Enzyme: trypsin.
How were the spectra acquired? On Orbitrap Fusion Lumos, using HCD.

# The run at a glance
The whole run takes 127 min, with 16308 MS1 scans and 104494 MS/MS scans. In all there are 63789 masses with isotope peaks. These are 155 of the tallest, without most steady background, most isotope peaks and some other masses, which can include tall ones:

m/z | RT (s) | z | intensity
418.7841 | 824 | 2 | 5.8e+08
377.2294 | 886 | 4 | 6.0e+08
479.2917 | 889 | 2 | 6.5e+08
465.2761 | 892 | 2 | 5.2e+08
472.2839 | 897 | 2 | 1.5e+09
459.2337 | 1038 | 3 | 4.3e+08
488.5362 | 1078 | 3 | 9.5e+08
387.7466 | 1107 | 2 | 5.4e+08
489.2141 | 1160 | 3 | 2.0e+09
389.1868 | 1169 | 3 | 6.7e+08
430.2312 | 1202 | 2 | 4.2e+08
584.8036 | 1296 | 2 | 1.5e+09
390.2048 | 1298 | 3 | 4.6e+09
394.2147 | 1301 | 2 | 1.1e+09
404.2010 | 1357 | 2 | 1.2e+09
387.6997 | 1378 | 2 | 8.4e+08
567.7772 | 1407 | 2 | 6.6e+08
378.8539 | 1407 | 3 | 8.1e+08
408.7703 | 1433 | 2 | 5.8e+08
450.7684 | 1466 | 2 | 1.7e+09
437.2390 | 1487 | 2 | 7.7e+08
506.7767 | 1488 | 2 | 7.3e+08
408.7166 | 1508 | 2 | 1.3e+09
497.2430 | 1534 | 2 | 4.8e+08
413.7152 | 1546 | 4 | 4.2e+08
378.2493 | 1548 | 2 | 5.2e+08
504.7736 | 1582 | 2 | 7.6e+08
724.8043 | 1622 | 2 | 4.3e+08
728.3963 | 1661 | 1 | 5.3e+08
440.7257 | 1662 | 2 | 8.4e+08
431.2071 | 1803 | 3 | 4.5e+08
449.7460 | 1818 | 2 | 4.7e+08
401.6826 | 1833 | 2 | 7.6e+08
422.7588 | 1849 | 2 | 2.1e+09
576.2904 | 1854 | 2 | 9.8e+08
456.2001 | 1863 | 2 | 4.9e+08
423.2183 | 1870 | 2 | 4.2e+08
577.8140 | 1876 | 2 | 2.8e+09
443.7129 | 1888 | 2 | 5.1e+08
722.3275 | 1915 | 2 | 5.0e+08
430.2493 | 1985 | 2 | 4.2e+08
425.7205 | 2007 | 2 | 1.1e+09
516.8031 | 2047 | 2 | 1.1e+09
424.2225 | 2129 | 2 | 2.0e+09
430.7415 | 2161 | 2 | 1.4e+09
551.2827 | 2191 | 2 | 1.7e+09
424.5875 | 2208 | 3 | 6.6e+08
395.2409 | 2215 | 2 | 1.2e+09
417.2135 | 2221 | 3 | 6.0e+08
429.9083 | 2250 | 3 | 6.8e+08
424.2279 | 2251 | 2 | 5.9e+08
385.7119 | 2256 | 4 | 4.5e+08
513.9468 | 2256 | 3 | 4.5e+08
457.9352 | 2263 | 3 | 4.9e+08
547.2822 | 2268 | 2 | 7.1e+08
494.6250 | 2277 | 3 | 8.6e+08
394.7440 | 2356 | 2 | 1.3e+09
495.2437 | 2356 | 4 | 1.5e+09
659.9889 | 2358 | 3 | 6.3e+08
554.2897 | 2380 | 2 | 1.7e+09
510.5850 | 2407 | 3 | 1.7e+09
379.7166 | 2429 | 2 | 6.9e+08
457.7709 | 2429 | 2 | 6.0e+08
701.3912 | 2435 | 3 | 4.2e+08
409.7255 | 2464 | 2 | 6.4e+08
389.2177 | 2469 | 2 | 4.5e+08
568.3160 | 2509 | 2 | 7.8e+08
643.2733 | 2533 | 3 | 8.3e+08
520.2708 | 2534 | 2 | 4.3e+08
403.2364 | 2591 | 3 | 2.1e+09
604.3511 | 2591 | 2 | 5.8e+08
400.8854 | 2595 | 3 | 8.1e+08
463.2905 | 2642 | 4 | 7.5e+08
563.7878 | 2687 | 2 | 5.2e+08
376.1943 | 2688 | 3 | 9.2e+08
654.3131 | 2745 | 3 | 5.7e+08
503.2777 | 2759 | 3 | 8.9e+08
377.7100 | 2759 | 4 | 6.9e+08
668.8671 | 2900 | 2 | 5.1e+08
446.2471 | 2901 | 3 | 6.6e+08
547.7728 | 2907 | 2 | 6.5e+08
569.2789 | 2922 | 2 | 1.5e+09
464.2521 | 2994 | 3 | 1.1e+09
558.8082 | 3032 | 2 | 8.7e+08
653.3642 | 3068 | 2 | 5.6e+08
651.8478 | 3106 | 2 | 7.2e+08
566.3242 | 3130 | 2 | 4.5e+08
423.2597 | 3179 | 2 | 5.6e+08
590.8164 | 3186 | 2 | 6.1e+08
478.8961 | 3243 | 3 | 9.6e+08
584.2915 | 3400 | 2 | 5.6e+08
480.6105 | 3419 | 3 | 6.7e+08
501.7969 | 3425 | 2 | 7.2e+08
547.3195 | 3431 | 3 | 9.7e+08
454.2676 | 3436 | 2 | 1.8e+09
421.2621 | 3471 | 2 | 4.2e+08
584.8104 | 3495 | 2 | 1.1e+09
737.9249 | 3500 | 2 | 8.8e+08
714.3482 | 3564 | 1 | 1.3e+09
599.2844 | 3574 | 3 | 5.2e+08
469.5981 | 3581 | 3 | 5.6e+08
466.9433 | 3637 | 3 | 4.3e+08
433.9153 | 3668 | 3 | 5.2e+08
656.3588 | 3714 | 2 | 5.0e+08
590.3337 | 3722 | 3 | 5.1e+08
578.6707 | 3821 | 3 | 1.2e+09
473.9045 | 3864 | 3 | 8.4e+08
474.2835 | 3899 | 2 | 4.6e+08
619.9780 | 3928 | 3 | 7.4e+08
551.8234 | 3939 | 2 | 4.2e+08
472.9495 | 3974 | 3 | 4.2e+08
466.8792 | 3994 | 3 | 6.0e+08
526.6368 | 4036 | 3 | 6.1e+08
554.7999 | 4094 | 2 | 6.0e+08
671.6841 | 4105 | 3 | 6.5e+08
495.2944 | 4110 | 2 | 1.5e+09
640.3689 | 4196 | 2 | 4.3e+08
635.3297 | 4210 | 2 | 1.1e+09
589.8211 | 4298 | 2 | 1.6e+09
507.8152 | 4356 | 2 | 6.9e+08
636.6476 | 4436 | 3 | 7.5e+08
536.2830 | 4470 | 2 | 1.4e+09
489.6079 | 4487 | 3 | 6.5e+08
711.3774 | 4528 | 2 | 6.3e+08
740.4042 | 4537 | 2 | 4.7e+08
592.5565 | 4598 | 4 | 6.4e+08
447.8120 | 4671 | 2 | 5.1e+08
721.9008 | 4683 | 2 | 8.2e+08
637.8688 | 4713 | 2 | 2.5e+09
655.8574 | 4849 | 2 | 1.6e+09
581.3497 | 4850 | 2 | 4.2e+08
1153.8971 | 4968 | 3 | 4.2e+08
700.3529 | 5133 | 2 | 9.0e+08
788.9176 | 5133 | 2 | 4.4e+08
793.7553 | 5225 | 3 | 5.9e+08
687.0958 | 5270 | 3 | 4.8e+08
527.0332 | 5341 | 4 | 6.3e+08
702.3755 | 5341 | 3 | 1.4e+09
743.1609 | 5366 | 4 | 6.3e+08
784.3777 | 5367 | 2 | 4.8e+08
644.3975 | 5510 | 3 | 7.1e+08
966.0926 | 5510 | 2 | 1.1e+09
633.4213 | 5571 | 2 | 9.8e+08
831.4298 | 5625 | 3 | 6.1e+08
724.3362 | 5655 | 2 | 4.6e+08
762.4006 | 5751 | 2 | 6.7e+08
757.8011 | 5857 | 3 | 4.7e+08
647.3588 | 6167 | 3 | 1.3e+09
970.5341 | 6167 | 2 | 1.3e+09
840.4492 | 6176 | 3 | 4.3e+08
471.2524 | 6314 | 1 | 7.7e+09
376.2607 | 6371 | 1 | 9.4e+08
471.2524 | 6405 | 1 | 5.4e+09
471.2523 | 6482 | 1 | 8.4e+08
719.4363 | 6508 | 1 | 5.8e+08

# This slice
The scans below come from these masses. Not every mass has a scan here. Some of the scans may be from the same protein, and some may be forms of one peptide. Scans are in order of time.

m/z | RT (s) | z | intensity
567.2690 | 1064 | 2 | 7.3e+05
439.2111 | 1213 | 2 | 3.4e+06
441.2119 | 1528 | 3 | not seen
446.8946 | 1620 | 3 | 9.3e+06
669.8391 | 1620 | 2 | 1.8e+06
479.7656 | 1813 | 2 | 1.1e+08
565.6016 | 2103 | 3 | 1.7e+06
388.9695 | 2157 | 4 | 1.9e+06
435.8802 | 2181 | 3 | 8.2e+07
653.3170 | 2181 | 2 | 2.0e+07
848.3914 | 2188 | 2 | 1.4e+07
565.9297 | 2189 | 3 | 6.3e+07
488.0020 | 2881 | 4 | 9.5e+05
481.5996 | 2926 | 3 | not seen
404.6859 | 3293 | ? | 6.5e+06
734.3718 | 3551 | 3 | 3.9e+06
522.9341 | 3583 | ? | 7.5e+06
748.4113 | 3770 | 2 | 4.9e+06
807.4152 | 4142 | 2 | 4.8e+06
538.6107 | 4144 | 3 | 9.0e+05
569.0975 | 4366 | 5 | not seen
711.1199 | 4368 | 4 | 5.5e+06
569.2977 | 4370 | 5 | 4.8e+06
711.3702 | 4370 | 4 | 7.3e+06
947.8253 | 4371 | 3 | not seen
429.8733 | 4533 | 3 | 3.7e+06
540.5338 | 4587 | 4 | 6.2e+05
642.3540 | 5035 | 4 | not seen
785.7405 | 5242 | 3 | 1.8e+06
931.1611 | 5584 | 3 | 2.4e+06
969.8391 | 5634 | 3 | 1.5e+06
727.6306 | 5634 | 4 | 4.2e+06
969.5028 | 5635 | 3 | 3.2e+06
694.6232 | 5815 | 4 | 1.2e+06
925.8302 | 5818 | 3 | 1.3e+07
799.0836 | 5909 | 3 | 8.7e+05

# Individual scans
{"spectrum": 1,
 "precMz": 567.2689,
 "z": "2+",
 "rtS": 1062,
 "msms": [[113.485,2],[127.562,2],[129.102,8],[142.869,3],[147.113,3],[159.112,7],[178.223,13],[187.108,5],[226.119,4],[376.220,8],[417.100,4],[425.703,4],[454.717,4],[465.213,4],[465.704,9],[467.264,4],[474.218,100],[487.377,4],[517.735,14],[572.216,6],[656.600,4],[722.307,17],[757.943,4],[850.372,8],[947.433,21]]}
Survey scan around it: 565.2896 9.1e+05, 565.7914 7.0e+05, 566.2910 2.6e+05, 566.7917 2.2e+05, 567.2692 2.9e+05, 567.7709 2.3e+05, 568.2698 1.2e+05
Peak identities: y_1-H2O = 129.10; y_1 = 147.11; a_2 = 159.11; b_2 = 187.11; int. PQ = 226.12; y_3 = 376.22; y_8-H2O 2+ = 465.21; y_8-NH3 2+ = 465.70; y_8 2+ = 474.22; y_9 2+ = 517.74; int. PQC(cam)AD = 572.22; y_6 = 722.31; y_7 = 850.37; y_8 = 947.43
Plausible peptides:
#1 VSPQC(cam)ADTQK - 99%

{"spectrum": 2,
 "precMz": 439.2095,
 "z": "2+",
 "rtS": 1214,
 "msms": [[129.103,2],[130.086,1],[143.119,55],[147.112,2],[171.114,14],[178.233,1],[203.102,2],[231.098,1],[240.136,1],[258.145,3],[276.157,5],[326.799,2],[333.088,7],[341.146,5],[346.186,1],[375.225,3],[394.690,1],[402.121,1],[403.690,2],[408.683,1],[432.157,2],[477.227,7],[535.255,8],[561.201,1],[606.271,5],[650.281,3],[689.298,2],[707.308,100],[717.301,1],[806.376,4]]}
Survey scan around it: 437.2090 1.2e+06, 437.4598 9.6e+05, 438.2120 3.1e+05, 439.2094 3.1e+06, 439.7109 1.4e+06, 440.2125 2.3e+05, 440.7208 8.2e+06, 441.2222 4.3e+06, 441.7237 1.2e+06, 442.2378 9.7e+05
Peak identities: y_1-H2O = 129.10; y_1-NH3 = 130.09; a_2 = 143.12; y_1 = 147.11; b_2 = 171.11; y_2-H2O = 258.15; y_2 = 276.16; int. GDC(cam) = 333.09; y_3 = 375.23; y_7-H2O 2+ = 394.69; y_7 2+ = 403.69; int. VGDC(cam) = 432.16; y_4 = 535.26; y_5 = 650.28; y_6-H2O = 689.30; y_6 = 707.31; y_7 = 806.38
Plausible peptides:
#1 AVGDC(cam)VEK - 99%

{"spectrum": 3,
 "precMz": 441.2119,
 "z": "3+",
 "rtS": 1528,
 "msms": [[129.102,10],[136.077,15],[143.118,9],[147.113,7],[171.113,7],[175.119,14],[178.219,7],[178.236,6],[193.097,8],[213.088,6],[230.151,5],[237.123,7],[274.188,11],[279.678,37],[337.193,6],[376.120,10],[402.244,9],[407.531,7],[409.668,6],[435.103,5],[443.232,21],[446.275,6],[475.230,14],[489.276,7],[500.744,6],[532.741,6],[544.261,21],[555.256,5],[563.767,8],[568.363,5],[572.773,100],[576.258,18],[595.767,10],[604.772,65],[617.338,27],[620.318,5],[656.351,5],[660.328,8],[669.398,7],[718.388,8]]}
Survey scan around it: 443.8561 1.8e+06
Peak identities: a_2 = 143.12; b_2 = 171.11; y_1 = 175.12; a_3 = 230.15; y_4 2+ = 279.68; y_5 2+ = 337.19; y_7-CH4SO 2+ = 443.23; y_7 2+ = 475.23; y_8-CH4SO 2+ = 500.74; y_8 2+ = 532.74; y_9-CH4SO 2+ = 544.26; y_10-CH4SO 2+ = 572.77; y_9 2+ = 576.26; y_10-H2O 2+ = 595.77; y_10 2+ = 604.77; y_5-NH3 = 656.35
Plausible peptides:
#1 LGSDM(ox)EDLRNR - 99%

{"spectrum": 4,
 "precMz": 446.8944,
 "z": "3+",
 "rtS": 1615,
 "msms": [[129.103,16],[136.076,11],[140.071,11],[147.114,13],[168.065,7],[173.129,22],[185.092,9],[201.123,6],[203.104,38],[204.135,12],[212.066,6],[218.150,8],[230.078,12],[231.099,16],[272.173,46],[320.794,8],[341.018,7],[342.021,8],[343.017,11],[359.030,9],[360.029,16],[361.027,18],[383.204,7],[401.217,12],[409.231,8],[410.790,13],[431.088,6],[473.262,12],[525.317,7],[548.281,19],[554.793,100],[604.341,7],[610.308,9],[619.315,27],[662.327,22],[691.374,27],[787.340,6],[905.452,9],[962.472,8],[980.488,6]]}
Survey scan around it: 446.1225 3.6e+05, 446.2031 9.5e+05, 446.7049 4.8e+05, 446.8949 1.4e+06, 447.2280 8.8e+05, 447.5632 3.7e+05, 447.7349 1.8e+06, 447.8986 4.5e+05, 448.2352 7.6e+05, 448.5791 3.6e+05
Peak identities: y_1-H2O = 129.10; Imm-Y = 136.08; y_1 = 147.11; a_2 = 203.10; y_2 = 204.14; b_2 = 231.10; y_8 2+ = 409.23; y_9 2+ = 473.26; y_10 2+ = 554.79; y_11-H2O 2+ = 610.31; y_11 2+ = 619.32
Plausible peptides:
#1 TEYQLRGESAGK - 99%

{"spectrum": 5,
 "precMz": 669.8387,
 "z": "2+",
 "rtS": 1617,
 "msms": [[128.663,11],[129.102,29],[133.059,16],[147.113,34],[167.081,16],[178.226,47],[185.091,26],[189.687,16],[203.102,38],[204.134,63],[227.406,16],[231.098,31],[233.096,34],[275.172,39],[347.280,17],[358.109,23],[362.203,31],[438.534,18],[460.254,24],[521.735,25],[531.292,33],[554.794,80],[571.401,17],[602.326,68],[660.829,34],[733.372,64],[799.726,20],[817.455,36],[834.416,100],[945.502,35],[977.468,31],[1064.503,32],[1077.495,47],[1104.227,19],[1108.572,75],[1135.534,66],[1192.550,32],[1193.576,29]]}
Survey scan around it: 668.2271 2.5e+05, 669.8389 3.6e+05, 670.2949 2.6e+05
Same neutral mass as scan 4, at another charge and at about the same time. Shared peaks include that scan's b_2, y_1, y_2 and y_10 2+.
Peak identities: y_1-H2O = 129.10; y_1 = 147.11; a_2 = 203.10; y_2 = 204.13; b_2 = 231.10; y_3 = 275.17; y_4 = 362.20; y_10 2+ = 554.79; precursor-H2O 2+ = 660.83; y_8 = 817.46; y_9 = 945.50; b_8 = 977.47; b_9 = 1064.50; y_10 = 1108.57; b_10 = 1135.53; b_11 = 1192.55
Plausible peptides:
#1 TEYQLRGESAGK - 99%
Probably co-isolated: EMDQTMAANAQK/2 at m/z 669.30, with y_4 = 460.25; y_6 = 602.33; y_8 = 834.42; y_10 = 1077.50

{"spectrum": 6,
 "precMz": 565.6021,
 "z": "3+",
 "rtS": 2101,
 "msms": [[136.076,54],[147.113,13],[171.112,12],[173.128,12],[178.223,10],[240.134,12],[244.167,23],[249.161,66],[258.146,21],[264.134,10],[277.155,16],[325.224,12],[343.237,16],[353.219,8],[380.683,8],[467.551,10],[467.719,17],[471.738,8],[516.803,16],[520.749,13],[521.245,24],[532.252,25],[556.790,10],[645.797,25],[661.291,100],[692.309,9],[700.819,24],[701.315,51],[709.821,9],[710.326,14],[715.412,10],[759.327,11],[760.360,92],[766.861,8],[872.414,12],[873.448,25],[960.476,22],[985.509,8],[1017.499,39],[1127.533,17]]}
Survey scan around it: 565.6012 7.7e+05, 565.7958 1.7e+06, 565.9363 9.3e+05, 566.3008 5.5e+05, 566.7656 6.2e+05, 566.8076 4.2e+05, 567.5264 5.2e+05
Peak identities: Imm-Y = 136.08; y_1 = 147.11; y_2 = 244.17; a_2 = 249.16; b_2 = 277.16; y_9 2+ = 520.75; y_11 2+ = 645.80; y_12-H2O 2+ = 700.82; y_12-NH3 2+ = 701.32; y_12 2+ = 709.82; y_12 2+ iso1 = 710.33; y_10 = 1127.53
Plausible peptides:
#1 YLQYSSSC(cam)NGKYPK - 90%
Probably co-isolated: LGSLVENNER/2 at m/z 565.79, with b_2 = 171.11; b_3 = 258.15; y_4 = 532.25; y_5 = 661.29; y_6 = 760.36; y_7 = 873.45; y_8 = 960.48; y_9 = 1017.50

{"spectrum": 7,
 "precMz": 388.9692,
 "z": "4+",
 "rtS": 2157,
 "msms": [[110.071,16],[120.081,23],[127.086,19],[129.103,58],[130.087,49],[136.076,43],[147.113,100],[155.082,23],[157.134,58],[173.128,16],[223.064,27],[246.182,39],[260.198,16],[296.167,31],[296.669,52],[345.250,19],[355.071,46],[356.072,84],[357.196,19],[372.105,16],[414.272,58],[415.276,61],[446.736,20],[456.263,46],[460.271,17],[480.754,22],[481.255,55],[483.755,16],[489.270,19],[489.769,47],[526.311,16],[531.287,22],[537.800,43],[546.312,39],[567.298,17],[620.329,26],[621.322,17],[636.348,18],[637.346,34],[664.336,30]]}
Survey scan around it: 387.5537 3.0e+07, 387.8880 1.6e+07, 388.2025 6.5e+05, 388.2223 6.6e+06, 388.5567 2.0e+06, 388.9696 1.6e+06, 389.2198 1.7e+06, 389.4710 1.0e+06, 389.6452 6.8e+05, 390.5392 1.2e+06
Peak identities: Imm-H = 110.07; y_1-H2O = 129.10; y_1-NH3 = 130.09; y_1 = 147.11; y_3 2+ = 173.13; y_2 = 246.18; y_3 = 345.25; b_3 = 357.20; b_8 2+ = 446.74; b_4 = 456.26; y_10-H2O 2+ = 483.76
Plausible peptides:
#1 KPMVLGHEASGTVVK - 90%

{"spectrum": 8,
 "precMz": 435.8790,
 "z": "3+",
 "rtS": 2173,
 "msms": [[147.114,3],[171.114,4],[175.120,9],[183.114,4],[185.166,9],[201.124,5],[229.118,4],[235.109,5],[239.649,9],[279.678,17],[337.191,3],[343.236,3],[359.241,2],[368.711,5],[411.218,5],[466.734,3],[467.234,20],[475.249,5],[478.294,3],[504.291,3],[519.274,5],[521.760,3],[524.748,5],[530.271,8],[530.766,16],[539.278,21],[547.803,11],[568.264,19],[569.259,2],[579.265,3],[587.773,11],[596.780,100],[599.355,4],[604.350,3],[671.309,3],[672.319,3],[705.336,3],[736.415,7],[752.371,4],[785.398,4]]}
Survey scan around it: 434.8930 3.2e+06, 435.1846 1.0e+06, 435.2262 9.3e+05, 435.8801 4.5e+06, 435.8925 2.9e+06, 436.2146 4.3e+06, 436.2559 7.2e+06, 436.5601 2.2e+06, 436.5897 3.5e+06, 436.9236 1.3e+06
Relative to scan 3, the neutral mass is about 16.00 Da lighter. Recurring here: that scan's b_2, y_1, y_4 2+ and y_5 2+. Shifted by that mass, divided by the ion's charge: that scan's y_7 2+ to 467.23, y_8 2+ to 524.75, y_9 2+ to 568.26, y_10 2+ to 596.78.
Peak identities: b_2 = 171.11; y_1 = 175.12; int. DL-CO = 201.12; int. DL = 229.12; y_4 2+ = 279.68; y_5 2+ = 337.19; y_7 2+ = 467.23; y_8 2+ = 524.75; y_9 2+ = 568.26; y_10-H2O 2+ = 587.77; y_10 2+ = 596.78; y_6-NH3 = 785.40
Plausible peptides:
#1 LGSDMEDLRNR - 99%

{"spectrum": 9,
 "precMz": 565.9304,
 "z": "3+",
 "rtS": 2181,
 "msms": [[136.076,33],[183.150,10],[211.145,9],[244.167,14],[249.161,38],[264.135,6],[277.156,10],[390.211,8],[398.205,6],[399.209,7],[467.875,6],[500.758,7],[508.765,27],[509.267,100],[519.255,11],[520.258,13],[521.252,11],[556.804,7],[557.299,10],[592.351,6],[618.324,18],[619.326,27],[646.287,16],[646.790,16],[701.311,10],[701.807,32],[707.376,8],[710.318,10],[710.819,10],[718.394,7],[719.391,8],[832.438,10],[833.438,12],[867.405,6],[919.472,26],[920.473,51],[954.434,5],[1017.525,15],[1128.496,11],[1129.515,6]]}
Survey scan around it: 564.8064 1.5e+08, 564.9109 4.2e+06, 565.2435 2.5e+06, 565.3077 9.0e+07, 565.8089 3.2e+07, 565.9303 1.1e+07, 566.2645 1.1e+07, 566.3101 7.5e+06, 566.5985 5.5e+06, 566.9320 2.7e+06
Relative to scan 6, this peptide measures about 0.98 Da heavier. Recurring here: scan 6's b_2 and y_2. Shifted by that mass, divided by the ion's charge: that scan's y_10 to 1128.50, y_11 2+ to 646.29, y_12 2+ to 710.32.
Peak identities: Imm-Y = 136.08; y_2 = 244.17; a_2 = 249.16; b_2 = 277.16; y_5 = 592.35; y_11 2+ = 646.29; y_11 2+ iso1 = 646.79; y_12-H2O 2+ = 701.31; y_12-NH3 2+ = 701.81; y_6 = 707.38; y_12 2+ = 710.32; y_12 2+ iso1 = 710.82; y_7 = 867.41; y_8 = 954.43; y_10 = 1128.50
Plausible peptides:
#1 YLQYSSSC(cam)N(deam)GKYPK - 99%

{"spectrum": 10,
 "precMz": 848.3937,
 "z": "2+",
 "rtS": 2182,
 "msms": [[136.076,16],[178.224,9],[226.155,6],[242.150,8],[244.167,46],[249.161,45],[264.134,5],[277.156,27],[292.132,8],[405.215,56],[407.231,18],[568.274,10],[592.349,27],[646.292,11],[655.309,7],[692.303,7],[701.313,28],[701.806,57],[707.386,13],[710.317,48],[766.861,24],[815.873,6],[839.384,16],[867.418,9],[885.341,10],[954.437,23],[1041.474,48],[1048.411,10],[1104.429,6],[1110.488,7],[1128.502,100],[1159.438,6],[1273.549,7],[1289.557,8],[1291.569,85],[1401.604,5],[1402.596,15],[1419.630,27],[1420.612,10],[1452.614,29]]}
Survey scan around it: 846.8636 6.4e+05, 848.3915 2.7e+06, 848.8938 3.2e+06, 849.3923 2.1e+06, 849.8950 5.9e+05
The same neutral mass as scan 9, in a different charge state and at about the same time. The peaks in common include scan 9's y_2, y_5, y_6, y_7, y_8, y_10, y_11 2+ and y_12 2+.
Peak identities: Imm-Y = 136.08; y_2-H2O = 226.16; int. LQ = 242.15; y_2 = 244.17; a_2 = 249.16; int. QY-CO = 264.13; b_2 = 277.16; int. QY = 292.13; b_3 = 405.22; y_3 = 407.23; b_4 = 568.27; y_5 = 592.35; y_11 2+ = 646.29; b_5 = 655.31; y_12-H2O 2+ = 701.31; y_12-NH3 2+ = 701.81; y_6 = 707.39; y_12 2+ = 710.32; y_13 2+ = 766.86; precursor-H2O 2+ = 839.38; y_7 = 867.42; y_8 = 954.44; y_9 = 1041.47; b_9 = 1104.43; y_10-H2O = 1110.49; y_10 = 1128.50; y_11-H2O = 1273.55; b_11 = 1289.56; y_11 = 1291.57; y_12-H2O = 1401.60; y_12-NH3 = 1402.60; y_12 = 1419.63; b_12 = 1452.61
Plausible peptides:
#1 YLQYSSSC(cam)N(deam)GKYPK - 99%

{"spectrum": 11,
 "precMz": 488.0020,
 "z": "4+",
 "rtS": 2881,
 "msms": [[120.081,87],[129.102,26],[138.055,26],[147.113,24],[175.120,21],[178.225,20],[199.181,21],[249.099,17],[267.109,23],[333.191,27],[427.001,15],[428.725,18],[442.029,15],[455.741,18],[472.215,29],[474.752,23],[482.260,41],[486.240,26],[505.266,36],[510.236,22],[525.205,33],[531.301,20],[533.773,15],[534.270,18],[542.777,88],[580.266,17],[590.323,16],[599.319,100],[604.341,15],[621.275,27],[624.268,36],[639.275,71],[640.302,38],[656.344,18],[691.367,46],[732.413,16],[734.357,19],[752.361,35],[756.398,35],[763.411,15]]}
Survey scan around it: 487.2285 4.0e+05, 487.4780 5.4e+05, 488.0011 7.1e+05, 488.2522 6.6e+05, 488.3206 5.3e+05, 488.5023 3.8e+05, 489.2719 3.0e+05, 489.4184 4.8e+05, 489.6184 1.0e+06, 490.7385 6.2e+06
Peak identities: y_1-H2O = 129.10; y_1 = 147.11; int. HE-H2O = 249.10; int. HE = 267.11; y_2 = 333.19; y_6 2+ = 428.73; y_7 2+ = 486.24; b_5 = 510.24; y_8-H2O 2+ = 533.77; y_8-NH3 2+ = 534.27; y_8 2+ = 542.78; y_4 = 590.32; y_9 2+ = 599.32; b_6-H2O = 621.28; b_6 = 639.28; b_7-H2O = 734.36; b_7 = 752.36
Plausible peptides:
#1 AAHETEIILDHEKEWK - 99%

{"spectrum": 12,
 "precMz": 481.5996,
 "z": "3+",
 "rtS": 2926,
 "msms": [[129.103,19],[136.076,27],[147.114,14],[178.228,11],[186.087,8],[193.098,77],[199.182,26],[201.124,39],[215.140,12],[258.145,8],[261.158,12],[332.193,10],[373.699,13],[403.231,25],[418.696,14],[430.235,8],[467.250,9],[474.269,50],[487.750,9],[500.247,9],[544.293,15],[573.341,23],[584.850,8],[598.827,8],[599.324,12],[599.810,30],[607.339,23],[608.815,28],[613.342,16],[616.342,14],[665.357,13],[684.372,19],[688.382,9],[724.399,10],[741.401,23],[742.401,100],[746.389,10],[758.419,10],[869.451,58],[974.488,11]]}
Peak identities: a_2 = 199.18; y_7 2+ = 430.24; y_8 2+ = 487.75; y_9 2+ = 544.29; y_5-NH3 = 599.32; y_10-H2O 2+ = 599.81; y_10 2+ = 608.82; y_5 = 616.34; y_11 2+ = 665.36; y_8 = 974.49
Plausible peptides:
#1 IIELDDKDQVVR - 95%
Probably co-isolated: DLDRIAGQVAAANK/3 at m/z 481.26, with y_1 = 147.11; y_2 = 261.16; y_3 = 332.19; y_4 = 403.23; y_5 = 474.27; b_4 = 500.25; y_6 = 573.34; b_6 = 684.37; y_8 = 758.42; b_8 = 869.45

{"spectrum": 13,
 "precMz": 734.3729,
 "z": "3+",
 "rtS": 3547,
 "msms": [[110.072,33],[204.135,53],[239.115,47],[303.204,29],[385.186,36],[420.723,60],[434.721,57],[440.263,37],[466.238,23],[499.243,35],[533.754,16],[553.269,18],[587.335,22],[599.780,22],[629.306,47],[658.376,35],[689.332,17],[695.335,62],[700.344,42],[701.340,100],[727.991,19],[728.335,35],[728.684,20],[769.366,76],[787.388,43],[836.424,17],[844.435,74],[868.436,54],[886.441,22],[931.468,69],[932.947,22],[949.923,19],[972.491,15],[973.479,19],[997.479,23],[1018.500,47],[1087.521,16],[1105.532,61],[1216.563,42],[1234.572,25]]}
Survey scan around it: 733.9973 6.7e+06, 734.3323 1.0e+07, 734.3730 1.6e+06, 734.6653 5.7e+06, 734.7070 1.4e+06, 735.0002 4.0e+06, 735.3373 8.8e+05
Peak identities: Imm-H = 110.07; precursor-NH3 3+ = 728.68; b_15 2+ = 769.37; y_8 = 836.42; y_18 2+ = 972.49; y_9 = 973.48
Plausible peptides:
#1 SGISQGHTVYVVHDGFEGLAK - 60%

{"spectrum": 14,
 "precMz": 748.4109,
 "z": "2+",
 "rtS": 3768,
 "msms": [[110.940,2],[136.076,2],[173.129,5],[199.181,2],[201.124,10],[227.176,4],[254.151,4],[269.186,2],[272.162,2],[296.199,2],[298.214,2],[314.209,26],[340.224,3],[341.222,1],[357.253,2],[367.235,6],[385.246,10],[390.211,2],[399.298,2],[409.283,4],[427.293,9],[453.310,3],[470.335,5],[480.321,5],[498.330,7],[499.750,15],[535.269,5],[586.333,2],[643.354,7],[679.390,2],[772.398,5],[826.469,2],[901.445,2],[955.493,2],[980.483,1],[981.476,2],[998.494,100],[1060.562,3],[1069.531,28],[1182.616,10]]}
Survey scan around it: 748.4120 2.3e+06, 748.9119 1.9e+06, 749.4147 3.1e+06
Peak identities: a_2 = 173.13; int. LL-CO = 199.18; b_2 = 201.12; int. LL = 227.18; int. GPV = 254.15; b_3-H2O = 296.20; int. LLA = 298.21; b_3 = 314.21; y_3 = 390.21; a_4 = 399.30; b_4-H2O = 409.28; b_4 = 427.29; a_5 = 470.34; b_5-H2O = 480.32; b_5 = 498.33; y_9 2+ = 499.75; y_10 2+ = 535.27; y_5 = 586.33; y_6 = 643.35; y_7 = 772.40; y_8 = 901.45; y_9-H2O = 980.48; y_9-NH3 = 981.48; y_9 = 998.49; y_10 = 1069.53; y_11 = 1182.62
Plausible peptides:
#1 SLLLAPEEGPVSQR - 99%

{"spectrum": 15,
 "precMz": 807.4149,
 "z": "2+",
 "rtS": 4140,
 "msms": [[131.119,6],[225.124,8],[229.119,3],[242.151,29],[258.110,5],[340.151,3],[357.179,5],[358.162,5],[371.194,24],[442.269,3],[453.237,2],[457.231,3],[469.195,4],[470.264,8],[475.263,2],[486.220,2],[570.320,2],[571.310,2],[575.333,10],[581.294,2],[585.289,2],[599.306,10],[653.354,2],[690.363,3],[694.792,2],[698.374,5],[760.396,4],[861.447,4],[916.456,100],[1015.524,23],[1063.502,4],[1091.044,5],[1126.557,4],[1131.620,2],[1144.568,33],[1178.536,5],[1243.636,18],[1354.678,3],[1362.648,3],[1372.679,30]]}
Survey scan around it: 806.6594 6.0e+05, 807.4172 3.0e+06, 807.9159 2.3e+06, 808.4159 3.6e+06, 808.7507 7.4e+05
Peak identities: b_2-NH3 = 225.12; int. EV = 229.12; b_2 = 242.15; int. QE = 258.11; int. EVE-H2O = 340.15; int. EVE = 358.16; b_3 = 371.19; a_4 = 442.27; b_4-NH3 = 453.24; int. EVEV = 457.23; b_4 = 470.26; int. QEVE = 486.22; a_5 = 571.31; y_5 = 575.33; b_5-H2O = 581.29; b_5 = 599.31; y_6 = 690.36; b_6 = 698.37; y_8 = 916.46; y_9 = 1015.52; y_10-H2O = 1126.56; y_10 = 1144.57; y_11 = 1243.64; y_12-H2O = 1354.68; y_12 = 1372.68
Plausible peptides:
#1 LQEVEVPEDFGPVR - 99%
Probably co-isolated: IQDSPVAHLVAIDSDTGEVTAQR/3 at m/z 808.08, with b_3 = 357.18; y_4 = 475.26; y_7 = 760.40; y_8 = 861.45; y_10 = 1063.50; b_11 = 1131.62; y_11 = 1178.54; y_13 = 1362.65

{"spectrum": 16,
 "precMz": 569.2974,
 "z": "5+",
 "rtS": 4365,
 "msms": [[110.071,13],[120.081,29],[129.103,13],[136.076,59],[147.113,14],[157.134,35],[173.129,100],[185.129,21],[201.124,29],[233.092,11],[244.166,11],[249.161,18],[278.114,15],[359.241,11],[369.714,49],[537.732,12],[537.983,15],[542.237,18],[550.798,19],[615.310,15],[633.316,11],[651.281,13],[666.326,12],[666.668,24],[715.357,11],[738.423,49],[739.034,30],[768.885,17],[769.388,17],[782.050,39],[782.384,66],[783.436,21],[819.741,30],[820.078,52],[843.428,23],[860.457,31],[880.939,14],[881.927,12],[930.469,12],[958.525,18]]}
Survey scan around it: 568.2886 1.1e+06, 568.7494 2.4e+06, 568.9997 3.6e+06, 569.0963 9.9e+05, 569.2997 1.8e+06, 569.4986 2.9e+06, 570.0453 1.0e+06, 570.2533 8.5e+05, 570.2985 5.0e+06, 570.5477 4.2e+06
Peak identities: Imm-H = 110.07; Imm-F = 120.08; a_2 = 173.13; b_2 = 201.12; y_3 = 359.24; y_17 3+ = 666.33; y_18 3+ = 715.36; y_19 3+ = 739.03; y_13 2+ = 768.89; y_13 2+ iso1 = 769.39; y_20 3+ = 782.05; y_20 3+ iso1 = 782.38; y_7 = 783.44; y_21 3+ = 819.74; y_21 3+ iso1 = 820.08; y_22 3+ = 843.43; y_15 2+ = 880.94; y_16 2+ = 930.47
Plausible peptides:
#1 SLLALEAFHVSHPC(cam)RQPDTPPELRA picked at isotope +1 - 99%

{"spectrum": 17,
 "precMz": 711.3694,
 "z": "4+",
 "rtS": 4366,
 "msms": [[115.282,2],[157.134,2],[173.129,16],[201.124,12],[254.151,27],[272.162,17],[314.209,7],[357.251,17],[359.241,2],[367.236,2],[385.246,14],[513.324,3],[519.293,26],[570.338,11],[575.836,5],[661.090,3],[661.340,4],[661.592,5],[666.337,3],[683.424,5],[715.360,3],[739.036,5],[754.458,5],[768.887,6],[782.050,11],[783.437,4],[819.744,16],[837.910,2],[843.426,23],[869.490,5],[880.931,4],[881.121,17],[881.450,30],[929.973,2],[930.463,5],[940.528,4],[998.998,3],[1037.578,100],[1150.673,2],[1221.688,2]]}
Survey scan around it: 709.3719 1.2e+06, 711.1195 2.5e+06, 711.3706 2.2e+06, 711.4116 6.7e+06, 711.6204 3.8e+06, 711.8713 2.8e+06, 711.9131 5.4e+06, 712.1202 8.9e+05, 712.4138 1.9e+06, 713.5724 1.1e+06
Peak identities: a_2 = 173.13; b_2 = 201.12; b_3 = 314.21; a_4 = 357.25; y_3 = 359.24; b_4-H2O = 367.24; b_4 = 385.25; y_23 4+ = 661.09; y_23 4+ iso1 = 661.34; y_23 4+ iso2 = 661.59; y_17 3+ = 666.34; y_18 3+ = 715.36; y_19 3+ = 739.04; y_13 2+ = 768.89; y_20 3+ = 782.05; y_7 = 783.44; y_21 3+ = 819.74; y_22 3+ = 843.43; y_15 2+ = 880.93; y_23 3+ = 881.12; y_23 3+ iso1 = 881.45; y_16 2+ = 930.46; y_17 2+ = 999.00
Plausible peptides:
#1 SLLALEAFHVSHPC(cam)RQPDTPPELRA picked at isotope +1 - 99%

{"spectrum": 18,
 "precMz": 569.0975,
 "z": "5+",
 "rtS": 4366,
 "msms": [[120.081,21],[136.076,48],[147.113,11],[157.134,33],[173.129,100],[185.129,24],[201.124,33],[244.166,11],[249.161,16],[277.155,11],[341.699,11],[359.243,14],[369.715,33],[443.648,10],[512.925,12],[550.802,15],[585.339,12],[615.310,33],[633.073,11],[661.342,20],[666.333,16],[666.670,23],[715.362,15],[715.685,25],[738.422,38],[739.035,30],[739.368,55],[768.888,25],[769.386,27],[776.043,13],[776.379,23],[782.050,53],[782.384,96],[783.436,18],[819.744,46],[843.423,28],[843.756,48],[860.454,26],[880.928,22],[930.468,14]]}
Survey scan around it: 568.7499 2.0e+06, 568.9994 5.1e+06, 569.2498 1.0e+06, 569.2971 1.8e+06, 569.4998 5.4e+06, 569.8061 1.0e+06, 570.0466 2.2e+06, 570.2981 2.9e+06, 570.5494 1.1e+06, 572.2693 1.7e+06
Peak identities: Imm-F = 120.08; int. LA-CO = 157.13; a_2 = 173.13; int. LA = 185.13; b_2 = 201.12; y_6 2+ = 341.70; y_3 = 359.24; y_13 3+ = 512.93; y_5 = 585.34; y_17 3+ = 666.33; y_17 3+ iso1 = 666.67; y_18 3+ = 715.36; y_19 3+ = 739.04; y_19 3+ iso1 = 739.37; y_13 2+ = 768.89; y_13 2+ iso1 = 769.39; y_20 3+ = 782.05; y_20 3+ iso1 = 782.38; y_7 = 783.44; y_21 3+ = 819.74; y_22 3+ = 843.42; y_22 3+ iso1 = 843.76; y_15 2+ = 880.93; y_16 2+ = 930.47
Plausible peptides:
#1 SLLALEAFHVSHPC(cam)RQPDTPPELRA - 99%

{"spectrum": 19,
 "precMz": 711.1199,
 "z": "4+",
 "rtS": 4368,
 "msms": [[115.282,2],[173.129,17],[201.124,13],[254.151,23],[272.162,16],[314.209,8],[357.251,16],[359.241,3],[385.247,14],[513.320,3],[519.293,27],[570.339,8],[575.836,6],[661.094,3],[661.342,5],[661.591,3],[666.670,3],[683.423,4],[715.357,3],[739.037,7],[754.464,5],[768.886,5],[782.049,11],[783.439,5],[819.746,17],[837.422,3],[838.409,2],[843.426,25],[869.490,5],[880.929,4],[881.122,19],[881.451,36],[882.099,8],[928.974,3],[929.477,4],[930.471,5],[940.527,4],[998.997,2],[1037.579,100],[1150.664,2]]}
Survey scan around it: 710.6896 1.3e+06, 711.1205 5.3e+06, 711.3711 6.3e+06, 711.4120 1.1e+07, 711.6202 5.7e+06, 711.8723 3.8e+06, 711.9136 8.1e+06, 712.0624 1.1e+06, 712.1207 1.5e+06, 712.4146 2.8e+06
The same neutral mass as scan 18, in a different charge state and at about the same time. Recurring here: scan 18's y_13 2+, y_15 2+, y_16 2+, y_18 3+, y_19 3+, y_20 3+, y_21 3+ and y_22 3+.
Peak identities: a_2 = 173.13; b_2 = 201.12; b_3 = 314.21; a_4 = 357.25; y_3 = 359.24; b_4 = 385.25; y_23 4+ = 661.09; y_23 4+ iso1 = 661.34; y_23 4+ iso2 = 661.59; y_18 3+ = 715.36; y_19 3+ = 739.04; y_13 2+ = 768.89; y_20 3+ = 782.05; y_7 = 783.44; y_21 3+ = 819.75; y_14 2+ = 837.42; y_22 3+ = 843.43; y_15 2+ = 880.93; y_23 3+ = 881.12; y_23 3+ iso1 = 881.45; y_16 2+ = 930.47; y_17 2+ = 999.00
Plausible peptides:
#1 SLLALEAFHVSHPC(cam)RQPDTPPELRA - 99%
Probably co-isolated: LSALPADALGPLQR/2 at m/z 711.41, with b_3 = 272.16; y_4 = 513.32; y_5 = 570.34; y_6 = 683.42; y_7 = 754.46; y_8 = 869.49; y_9 = 940.53; y_10 = 1037.58; y_11 = 1150.66

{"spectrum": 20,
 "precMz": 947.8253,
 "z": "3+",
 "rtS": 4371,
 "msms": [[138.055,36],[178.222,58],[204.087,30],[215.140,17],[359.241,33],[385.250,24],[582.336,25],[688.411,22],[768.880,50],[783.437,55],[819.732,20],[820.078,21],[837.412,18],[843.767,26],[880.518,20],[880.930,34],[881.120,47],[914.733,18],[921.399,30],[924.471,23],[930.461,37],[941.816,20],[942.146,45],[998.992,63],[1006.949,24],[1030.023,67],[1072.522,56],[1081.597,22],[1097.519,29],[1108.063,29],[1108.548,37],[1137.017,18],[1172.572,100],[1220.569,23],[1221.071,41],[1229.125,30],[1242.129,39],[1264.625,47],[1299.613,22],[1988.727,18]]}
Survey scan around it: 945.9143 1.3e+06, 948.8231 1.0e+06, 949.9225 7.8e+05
The same neutral mass as scan 18, in a different charge state and at about the same time. Recurring here: scan 18's y_3, y_7, y_13 2+, y_15 2+ and y_16 2+.
Peak identities: y_3 = 359.24; b_4 = 385.25; y_13 2+ = 768.88; y_7 = 783.44; y_14 2+ = 837.41; y_15 2+ = 880.93; y_23 3+ = 881.12; y_16 2+ = 930.46; precursor-H2O 3+ = 941.82; precursor-NH3 3+ = 942.15; y_17 2+ = 998.99; b_18 2+ = 1030.02; y_18 2+ = 1072.52; b_10 = 1081.60; y_19 2+ = 1108.06; y_20 2+ = 1172.57; y_21 2+ = 1229.13; b_22 2+ = 1242.13; y_22 2+ = 1264.63
Plausible peptides:
#1 SLLALEAFHVSHPC(cam)RQPDTPPELRA - 99%

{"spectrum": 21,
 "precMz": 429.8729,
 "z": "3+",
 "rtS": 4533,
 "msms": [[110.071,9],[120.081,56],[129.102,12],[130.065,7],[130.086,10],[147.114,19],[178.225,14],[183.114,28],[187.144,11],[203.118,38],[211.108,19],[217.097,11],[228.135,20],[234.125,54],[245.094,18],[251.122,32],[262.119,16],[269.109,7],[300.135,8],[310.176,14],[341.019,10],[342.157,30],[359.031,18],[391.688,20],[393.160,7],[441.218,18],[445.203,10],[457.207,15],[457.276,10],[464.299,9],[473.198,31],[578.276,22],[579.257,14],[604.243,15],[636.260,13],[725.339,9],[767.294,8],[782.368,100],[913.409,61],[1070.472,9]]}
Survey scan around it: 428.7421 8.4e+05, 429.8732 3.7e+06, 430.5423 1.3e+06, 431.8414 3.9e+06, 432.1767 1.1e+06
Peak identities: Imm-H = 110.07; Imm-F = 120.08; y_1-H2O = 129.10; y_1-NH3 = 130.09; y_1 = 147.11; b_2-NH3 = 211.11; b_2 = 228.14; int. NF-CO = 234.13; int. NF = 262.12; int. HM = 269.11; y_2 = 310.18; int. GFH = 342.16; y_6 2+ = 391.69; int. NFM = 393.16; y_3 = 441.22; y_7 2+ = 457.21; int. MGFH = 473.20; y_4 = 578.28; y_9-NH3 2+ = 579.26; y_5 = 725.34; y_6 = 782.37; y_7 = 913.41
Plausible peptides:
#1 LNFMGFHMYK - 99%

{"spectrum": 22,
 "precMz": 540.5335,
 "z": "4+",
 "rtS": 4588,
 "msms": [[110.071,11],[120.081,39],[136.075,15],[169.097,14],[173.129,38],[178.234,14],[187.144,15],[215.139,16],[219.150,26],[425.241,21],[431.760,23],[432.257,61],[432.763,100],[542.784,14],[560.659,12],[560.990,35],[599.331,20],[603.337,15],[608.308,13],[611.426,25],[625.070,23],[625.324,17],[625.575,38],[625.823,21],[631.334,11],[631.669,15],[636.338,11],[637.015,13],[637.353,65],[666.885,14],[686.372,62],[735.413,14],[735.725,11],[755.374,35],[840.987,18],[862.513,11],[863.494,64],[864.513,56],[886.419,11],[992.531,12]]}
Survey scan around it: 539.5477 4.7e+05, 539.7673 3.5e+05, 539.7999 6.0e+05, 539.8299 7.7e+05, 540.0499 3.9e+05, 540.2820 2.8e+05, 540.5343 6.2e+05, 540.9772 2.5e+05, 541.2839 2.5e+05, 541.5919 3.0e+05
Peak identities: Imm-H = 110.07; Imm-F = 120.08; y_11 3+ = 425.24; b_5 = 608.31; y_16 3+ = 631.67; y_11 2+ = 637.35; b_6 = 755.37; y_7 = 863.49; b_7 = 886.42; y_8 = 992.53
Plausible peptides:
#1 EHIVEFMPAIEPLNNHIR - 90%

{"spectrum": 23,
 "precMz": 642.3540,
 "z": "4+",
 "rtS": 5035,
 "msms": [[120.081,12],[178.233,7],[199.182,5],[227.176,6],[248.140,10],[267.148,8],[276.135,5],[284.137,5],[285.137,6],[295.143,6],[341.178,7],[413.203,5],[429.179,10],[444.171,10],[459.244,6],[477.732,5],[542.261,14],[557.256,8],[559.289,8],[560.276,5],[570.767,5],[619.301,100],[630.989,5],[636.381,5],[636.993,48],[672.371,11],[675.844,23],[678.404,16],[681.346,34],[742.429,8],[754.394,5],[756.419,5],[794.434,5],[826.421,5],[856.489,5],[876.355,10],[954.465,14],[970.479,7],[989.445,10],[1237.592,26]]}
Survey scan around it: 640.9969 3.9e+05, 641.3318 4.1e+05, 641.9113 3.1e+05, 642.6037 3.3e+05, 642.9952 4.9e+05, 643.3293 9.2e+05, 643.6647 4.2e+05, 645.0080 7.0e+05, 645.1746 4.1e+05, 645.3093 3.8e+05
Peak identities: Imm-F = 120.08; b_2 = 285.14; b_3 = 413.20; y_5 = 678.40; y_12 2+ = 742.43; b_6 = 754.39; y_14 2+ = 856.49; b_8 = 970.48
Plausible peptides:
#1 FHQLDITDLQSIHALRDFLRK - 90%
Probably co-isolated: QFSTLIPWC(cam)LPHTGNR/3 at m/z 643.00, with b_2 = 276.14; y_6 = 681.35; y_7 = 794.43; y_8 = 954.47; y_10 = 1237.59

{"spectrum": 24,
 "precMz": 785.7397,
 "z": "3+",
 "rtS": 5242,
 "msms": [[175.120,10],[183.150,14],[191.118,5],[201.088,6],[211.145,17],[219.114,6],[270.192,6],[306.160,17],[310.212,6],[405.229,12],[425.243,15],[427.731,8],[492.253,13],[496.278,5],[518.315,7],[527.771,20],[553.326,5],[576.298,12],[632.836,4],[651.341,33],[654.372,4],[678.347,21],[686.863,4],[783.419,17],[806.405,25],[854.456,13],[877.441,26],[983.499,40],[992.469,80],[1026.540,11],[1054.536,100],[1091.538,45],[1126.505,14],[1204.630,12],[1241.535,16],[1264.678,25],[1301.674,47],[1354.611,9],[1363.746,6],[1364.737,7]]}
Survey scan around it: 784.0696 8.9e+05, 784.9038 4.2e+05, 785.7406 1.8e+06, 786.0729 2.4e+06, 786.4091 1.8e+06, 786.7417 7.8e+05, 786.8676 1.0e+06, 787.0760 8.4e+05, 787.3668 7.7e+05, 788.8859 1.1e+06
Peak identities: y_1 = 175.12; int. LP-CO = 183.15; int. EA = 201.09; int. LP = 211.15; b_2 = 270.19; y_2 = 306.16; int. PLV = 310.21; y_3 = 405.23; int. PLVD = 425.24; b_7 2+ = 427.73; b_8 2+ = 492.25; int. PLVDA = 496.28; y_4 = 518.32; b_9 2+ = 527.77; b_4 = 553.33; b_10 2+ = 576.30; b_11 2+ = 632.84; y_11 2+ = 651.34; b_5 = 654.37; y_5 = 678.35; y_12 2+ = 686.86; b_6 = 783.42; y_6 = 806.41; b_7 = 854.46; y_7 = 877.44; b_8 = 983.50; y_8 = 992.47; a_9 = 1026.54; b_9 = 1054.54; y_9 = 1091.54; y_10 = 1204.63; b_11 = 1264.68; y_11 = 1301.67; b_12 = 1363.75
Plausible peptides:
#1 RLPWTEAEAPLVDAQC(cam)LVMR - 99%

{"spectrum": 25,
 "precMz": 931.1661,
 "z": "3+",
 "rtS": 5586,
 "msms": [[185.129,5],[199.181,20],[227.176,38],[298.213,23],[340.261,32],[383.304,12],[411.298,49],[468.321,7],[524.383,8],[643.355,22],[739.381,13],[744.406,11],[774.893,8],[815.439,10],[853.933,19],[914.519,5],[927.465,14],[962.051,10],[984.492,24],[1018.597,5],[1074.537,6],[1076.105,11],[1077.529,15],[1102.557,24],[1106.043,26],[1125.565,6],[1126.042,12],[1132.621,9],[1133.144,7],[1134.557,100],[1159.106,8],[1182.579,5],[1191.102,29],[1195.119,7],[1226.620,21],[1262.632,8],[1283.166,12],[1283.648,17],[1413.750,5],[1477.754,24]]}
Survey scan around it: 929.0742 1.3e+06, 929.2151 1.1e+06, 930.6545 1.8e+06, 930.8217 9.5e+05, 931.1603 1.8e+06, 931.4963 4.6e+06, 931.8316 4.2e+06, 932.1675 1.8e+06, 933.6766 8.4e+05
Peak identities: int. LA = 185.13; a_2 = 199.18; b_2 = 227.18; int. LLA = 298.21; b_3 = 340.26; a_4 = 383.30; b_4 = 411.30; b_5 = 524.38; y_5 = 643.36; y_13 2+ = 739.38; y_6 = 744.41; y_14 2+ = 774.89; y_7 = 815.44; y_16 2+ = 853.93; y_8 = 914.52; y_17 2+ = 927.47; y_18 2+ = 984.49; y_19 2+ = 1077.53; y_21-CH4SO 2+ = 1102.56; y_20 2+ = 1106.04; y_21-NH3 2+ = 1126.04; y_21 2+ = 1134.56; y_22-NH3 2+ = 1182.58; y_22 2+ = 1191.10; y_23 2+ = 1226.62; y_24 2+ = 1283.17; y_13-CH4SO = 1413.75; y_13 = 1477.75
Plausible peptides:
#1 ILLAIGGWNFGTAPFTAM(ox)VATPENRK - 99%

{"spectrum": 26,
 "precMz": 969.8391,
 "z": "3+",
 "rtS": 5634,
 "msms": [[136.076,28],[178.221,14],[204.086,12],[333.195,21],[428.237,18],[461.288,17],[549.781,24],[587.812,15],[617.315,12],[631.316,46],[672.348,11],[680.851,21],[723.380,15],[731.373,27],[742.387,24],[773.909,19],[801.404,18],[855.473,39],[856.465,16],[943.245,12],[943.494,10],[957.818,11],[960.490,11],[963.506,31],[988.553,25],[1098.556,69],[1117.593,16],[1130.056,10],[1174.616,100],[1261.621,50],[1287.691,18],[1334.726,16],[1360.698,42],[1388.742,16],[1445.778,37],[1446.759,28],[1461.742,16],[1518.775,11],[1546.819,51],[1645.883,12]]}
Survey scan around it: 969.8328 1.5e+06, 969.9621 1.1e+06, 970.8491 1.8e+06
Peak identities: Imm-Y = 136.08; y_2 = 333.20; b_8 2+ = 428.24; y_3 = 461.29; b_10 2+ = 549.78; y_10 2+ = 587.81; b_11 2+ = 631.32; b_12 2+ = 680.85; y_13 2+ = 723.38; b_13 2+ = 731.37; b_7 = 742.39; y_14 2+ = 773.91; b_15-H2O 2+ = 801.40; b_8 = 855.47; y_17-NH3 2+ = 960.49; precursor-H2O 3+ = 963.51; y_8 = 988.55; b_10 = 1098.56; y_9 = 1117.59; y_10 = 1174.62; b_11 = 1261.62; y_11 = 1287.69; b_12 = 1360.70; y_12 = 1388.74; y_13 = 1445.78; b_13 = 1461.74; b_14 = 1518.78; y_14 = 1546.82; y_15 = 1645.88
Plausible peptides:
#1 RAEISNAIDQYVTGTIGEGEDLIKWK picked at isotope +1 - 99%

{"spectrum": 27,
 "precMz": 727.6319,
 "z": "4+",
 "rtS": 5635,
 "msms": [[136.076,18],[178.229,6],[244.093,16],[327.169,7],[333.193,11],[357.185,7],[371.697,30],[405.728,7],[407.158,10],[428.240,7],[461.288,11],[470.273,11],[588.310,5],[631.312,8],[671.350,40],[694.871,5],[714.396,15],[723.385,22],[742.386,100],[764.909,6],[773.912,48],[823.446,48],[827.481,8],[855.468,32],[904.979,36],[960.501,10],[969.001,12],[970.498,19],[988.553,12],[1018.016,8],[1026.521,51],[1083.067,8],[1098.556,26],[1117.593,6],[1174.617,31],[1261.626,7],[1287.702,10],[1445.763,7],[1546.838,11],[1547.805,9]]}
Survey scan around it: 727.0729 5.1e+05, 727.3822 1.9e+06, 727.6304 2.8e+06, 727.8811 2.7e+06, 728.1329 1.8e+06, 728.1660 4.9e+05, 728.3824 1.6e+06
Peak identities: Imm-Y = 136.08; int. DQ = 244.09; b_6-H2O 2+ = 327.17; y_2 = 333.19; b_3 = 357.19; b_7 2+ = 371.70; int. DQY = 407.16; b_8 2+ = 428.24; y_3 = 461.29; b_4 = 470.27; b_11 2+ = 631.31; b_6 = 671.35; y_12 2+ = 694.87; a_7 = 714.40; y_13 2+ = 723.39; b_7 = 742.39; y_14-H2O 2+ = 764.91; y_14 2+ = 773.91; y_15 2+ = 823.45; a_8 = 827.48; b_8 = 855.47; y_16 2+ = 904.98; y_17-NH3 2+ = 960.50; y_17 2+ = 969.00; b_9 = 970.50; y_8 = 988.55; y_18-NH3 2+ = 1018.02; y_18 2+ = 1026.52; y_19 2+ = 1083.07; b_10 = 1098.56; y_9 = 1117.59; y_10 = 1174.62; b_11 = 1261.63; y_11 = 1287.70; y_13 = 1445.76
Plausible peptides:
#1 RAEISNAIDQYVTGTIGEGEDLIKWK picked at isotope +1 - 99%

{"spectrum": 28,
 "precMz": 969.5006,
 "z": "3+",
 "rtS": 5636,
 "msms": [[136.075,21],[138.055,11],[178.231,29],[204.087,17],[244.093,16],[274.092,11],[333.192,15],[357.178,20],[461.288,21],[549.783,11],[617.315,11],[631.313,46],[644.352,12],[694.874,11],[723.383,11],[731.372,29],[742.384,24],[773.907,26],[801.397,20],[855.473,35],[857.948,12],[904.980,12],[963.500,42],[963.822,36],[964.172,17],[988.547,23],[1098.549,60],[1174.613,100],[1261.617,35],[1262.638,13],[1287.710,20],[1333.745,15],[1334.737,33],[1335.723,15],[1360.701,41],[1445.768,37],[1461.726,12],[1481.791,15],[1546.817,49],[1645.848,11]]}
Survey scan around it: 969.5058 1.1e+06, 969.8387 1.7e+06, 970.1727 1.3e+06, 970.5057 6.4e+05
Peak identities: Imm-Y = 136.08; int. DQ = 244.09; y_2 = 333.19; int. IDQ = 357.18; y_3 = 461.29; b_10 2+ = 549.78; b_11 2+ = 631.31; y_11 2+ = 644.35; y_12 2+ = 694.87; y_13 2+ = 723.38; b_13 2+ = 731.37; b_7 = 742.38; y_14 2+ = 773.91; b_15-H2O 2+ = 801.40; b_8 = 855.47; b_16-H2O 2+ = 857.95; y_16 2+ = 904.98; precursor-H2O 3+ = 963.50; precursor-NH3 3+ = 963.82; y_8 = 988.55; b_10 = 1098.55; y_10 = 1174.61; b_11 = 1261.62; y_11 = 1287.71; b_12 = 1360.70; y_13 = 1445.77; b_13 = 1461.73; y_14 = 1546.82
Plausible peptides:
#1 RAEISNAIDQYVTGTIGEGEDLIKWK - 90%

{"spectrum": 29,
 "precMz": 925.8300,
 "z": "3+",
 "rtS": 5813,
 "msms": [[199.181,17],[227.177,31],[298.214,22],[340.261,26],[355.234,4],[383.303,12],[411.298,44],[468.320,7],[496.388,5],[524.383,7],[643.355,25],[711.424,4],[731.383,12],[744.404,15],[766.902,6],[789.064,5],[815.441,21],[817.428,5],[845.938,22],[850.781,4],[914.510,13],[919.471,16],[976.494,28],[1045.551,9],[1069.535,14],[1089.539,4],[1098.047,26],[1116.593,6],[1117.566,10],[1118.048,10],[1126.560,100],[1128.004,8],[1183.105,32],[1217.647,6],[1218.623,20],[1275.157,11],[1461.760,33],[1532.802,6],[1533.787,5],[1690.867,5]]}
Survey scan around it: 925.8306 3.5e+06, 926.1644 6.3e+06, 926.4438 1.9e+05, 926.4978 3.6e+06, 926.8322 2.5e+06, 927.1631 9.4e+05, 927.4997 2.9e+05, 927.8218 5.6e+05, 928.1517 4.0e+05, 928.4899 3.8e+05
Relative to scan 25, the neutral mass is about 16.01 Da lighter. The peaks in common include that scan's b_2, b_3, b_4, b_5, y_5, y_6, y_7 and y_8. Moved by the same mass, divided by the ion's charge: scan 25's y_13 to 1461.76, y_13 2+ to 731.38, y_14 2+ to 766.90, y_16 2+ to 845.94, y_17 2+ to 919.47.
Peak identities: a_2 = 199.18; b_2 = 227.18; int. LLA = 298.21; b_3 = 340.26; int. LAIG = 355.23; a_4 = 383.30; b_4 = 411.30; a_5 = 496.39; b_5 = 524.38; y_5 = 643.36; y_13 2+ = 731.38; y_6 = 744.40; y_14 2+ = 766.90; y_7 = 815.44; y_15 2+ = 817.43; y_16 2+ = 845.94; y_8 = 914.51; y_17 2+ = 919.47; y_18 2+ = 976.49; y_9 = 1045.55; y_19 2+ = 1069.54; y_20-NH3 2+ = 1089.54; y_20 2+ = 1098.05; y_10 = 1116.59; y_21-NH3 2+ = 1118.05; y_21 2+ = 1126.56; y_22 2+ = 1183.11; y_11 = 1217.65; y_23 2+ = 1218.62; y_24 2+ = 1275.16; y_13 = 1461.76; y_14 = 1532.80; y_16 = 1690.87
Plausible peptides:
#1 ILLAIGGWNFGTAPFTAMVATPENRK - 99%

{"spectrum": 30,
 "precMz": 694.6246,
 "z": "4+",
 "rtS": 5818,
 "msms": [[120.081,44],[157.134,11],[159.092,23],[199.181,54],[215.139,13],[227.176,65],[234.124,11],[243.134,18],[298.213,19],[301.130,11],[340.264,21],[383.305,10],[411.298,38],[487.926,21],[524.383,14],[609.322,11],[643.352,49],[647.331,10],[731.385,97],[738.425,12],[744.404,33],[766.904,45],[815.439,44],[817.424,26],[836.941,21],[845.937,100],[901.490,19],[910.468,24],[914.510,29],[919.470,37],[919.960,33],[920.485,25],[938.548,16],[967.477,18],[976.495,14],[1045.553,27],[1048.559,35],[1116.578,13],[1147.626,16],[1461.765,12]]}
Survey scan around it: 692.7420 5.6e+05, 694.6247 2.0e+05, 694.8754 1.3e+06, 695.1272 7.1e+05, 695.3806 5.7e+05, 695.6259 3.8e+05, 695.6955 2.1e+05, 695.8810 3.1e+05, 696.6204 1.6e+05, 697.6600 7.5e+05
Same neutral mass as scan 29, in a different charge state and at about the same time. Shared peaks include scan 29's y_10, y_13, y_13 2+, y_14 2+, y_15 2+, y_16 2+, y_17 2+ and y_18 2+.
Peak identities: Imm-F = 120.08; Imm-W = 159.09; a_2 = 199.18; b_2 = 227.18; int. LLA = 298.21; int. WN = 301.13; b_3 = 340.26; a_4 = 383.31; b_4 = 411.30; y_13 3+ = 487.93; b_5 = 524.38; y_11 2+ = 609.32; y_5 = 643.35; y_13 2+ = 731.39; y_6 = 744.40; y_14 2+ = 766.90; y_7 = 815.44; y_15 2+ = 817.42; y_16-H2O 2+ = 836.94; y_16 2+ = 845.94; y_17-H2O 2+ = 910.47; y_8 = 914.51; y_17 2+ = 919.47; b_9 = 938.55; y_18-H2O 2+ = 967.48; y_18 2+ = 976.50; y_9 = 1045.55; y_10 = 1116.58; y_13 = 1461.77
Plausible peptides:
#1 ILLAIGGWNFGTAPFTAMVATPENRK - 99%
Probably co-isolated: ELVFYYLIMAK/2 at m/z 695.38, with b_2 = 243.13; y_6 = 738.43; y_7 = 901.49; y_8 = 1048.56; y_9 = 1147.63

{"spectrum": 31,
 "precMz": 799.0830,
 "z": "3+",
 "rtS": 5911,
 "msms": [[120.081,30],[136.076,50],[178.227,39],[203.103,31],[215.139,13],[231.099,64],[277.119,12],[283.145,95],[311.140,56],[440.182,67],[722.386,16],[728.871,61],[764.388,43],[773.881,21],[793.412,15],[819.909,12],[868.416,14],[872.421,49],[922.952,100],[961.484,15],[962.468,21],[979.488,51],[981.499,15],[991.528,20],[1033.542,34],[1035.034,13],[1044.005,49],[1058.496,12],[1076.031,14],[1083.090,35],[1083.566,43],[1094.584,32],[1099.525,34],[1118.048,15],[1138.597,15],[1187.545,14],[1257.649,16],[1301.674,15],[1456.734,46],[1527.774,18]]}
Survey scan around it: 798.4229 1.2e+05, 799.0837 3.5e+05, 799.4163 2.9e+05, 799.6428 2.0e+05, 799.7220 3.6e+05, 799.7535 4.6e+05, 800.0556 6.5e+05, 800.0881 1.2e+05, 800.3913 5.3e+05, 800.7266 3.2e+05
Peak identities: Imm-F = 120.08; Imm-Y = 136.08; a_2 = 203.10; b_2 = 231.10; int. YFE = 440.18; y_18 3+ = 722.39; precursor-NH3 3+ = 793.41; b_8 = 868.42; b_9 = 981.50; y_8 = 991.53; y_17 2+ = 1033.54; b_18 2+ = 1076.03; y_18 2+ = 1083.09; b_10 = 1094.58; y_9 = 1138.60; b_11 = 1257.65; y_10 = 1301.67
Plausible peptides:
#1 TEVSTNHVLIYFEELTHHIL - 90%

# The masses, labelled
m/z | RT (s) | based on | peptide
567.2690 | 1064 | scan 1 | VSPQC(cam)ADTQK
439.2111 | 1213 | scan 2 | AVGDC(cam)VEK
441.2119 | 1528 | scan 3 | LGSDM(ox)EDLRNR
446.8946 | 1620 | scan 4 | TEYQLRGESAGK
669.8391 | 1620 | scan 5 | TEYQLRGESAGK
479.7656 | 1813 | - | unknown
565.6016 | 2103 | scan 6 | YLQYSSSC(cam)NGKYPK
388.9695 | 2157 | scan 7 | KPMVLGHEASGTVVK
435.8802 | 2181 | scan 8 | LGSDMEDLRNR
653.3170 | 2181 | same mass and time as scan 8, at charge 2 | LGSDMEDLRNR
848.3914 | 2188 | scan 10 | YLQYSSSC(cam)N(deam)GKYPK
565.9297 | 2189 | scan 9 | YLQYSSSC(cam)N(deam)GKYPK
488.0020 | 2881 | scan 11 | AAHETEIILDHEKEWK
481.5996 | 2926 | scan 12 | IIELDDKDQVVR
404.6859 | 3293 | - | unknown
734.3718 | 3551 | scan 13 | SGISQGHTVYVVHDGFEGLAK (uncertain)
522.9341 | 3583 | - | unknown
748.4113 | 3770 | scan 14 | SLLLAPEEGPVSQR
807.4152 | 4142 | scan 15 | LQEVEVPEDFGPVR
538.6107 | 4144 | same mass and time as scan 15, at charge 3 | LQEVEVPEDFGPVR
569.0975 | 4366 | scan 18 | SLLALEAFHVSHPC(cam)RQPDTPPELRA
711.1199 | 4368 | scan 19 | SLLALEAFHVSHPC(cam)RQPDTPPELRA
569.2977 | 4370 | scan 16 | SLLALEAFHVSHPC(cam)RQPDTPPELRA picked at isotope +1
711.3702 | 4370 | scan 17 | SLLALEAFHVSHPC(cam)RQPDTPPELRA picked at isotope +1
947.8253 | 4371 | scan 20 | SLLALEAFHVSHPC(cam)RQPDTPPELRA
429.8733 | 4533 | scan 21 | LNFMGFHMYK
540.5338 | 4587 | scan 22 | EHIVEFMPAIEPLNNHIR
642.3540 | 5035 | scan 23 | FHQLDITDLQSIHALRDFLRK
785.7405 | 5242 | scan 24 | RLPWTEAEAPLVDAQC(cam)LVMR
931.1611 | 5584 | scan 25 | ILLAIGGWNFGTAPFTAM(ox)VATPENRK
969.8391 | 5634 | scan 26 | RAEISNAIDQYVTGTIGEGEDLIKWK picked at isotope +1
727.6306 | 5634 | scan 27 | RAEISNAIDQYVTGTIGEGEDLIKWK picked at isotope +1
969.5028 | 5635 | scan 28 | RAEISNAIDQYVTGTIGEGEDLIKWK
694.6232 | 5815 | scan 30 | ILLAIGGWNFGTAPFTAMVATPENRK
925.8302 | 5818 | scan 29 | ILLAIGGWNFGTAPFTAMVATPENRK
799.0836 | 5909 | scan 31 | TEVSTNHVLIYFEELTHHIL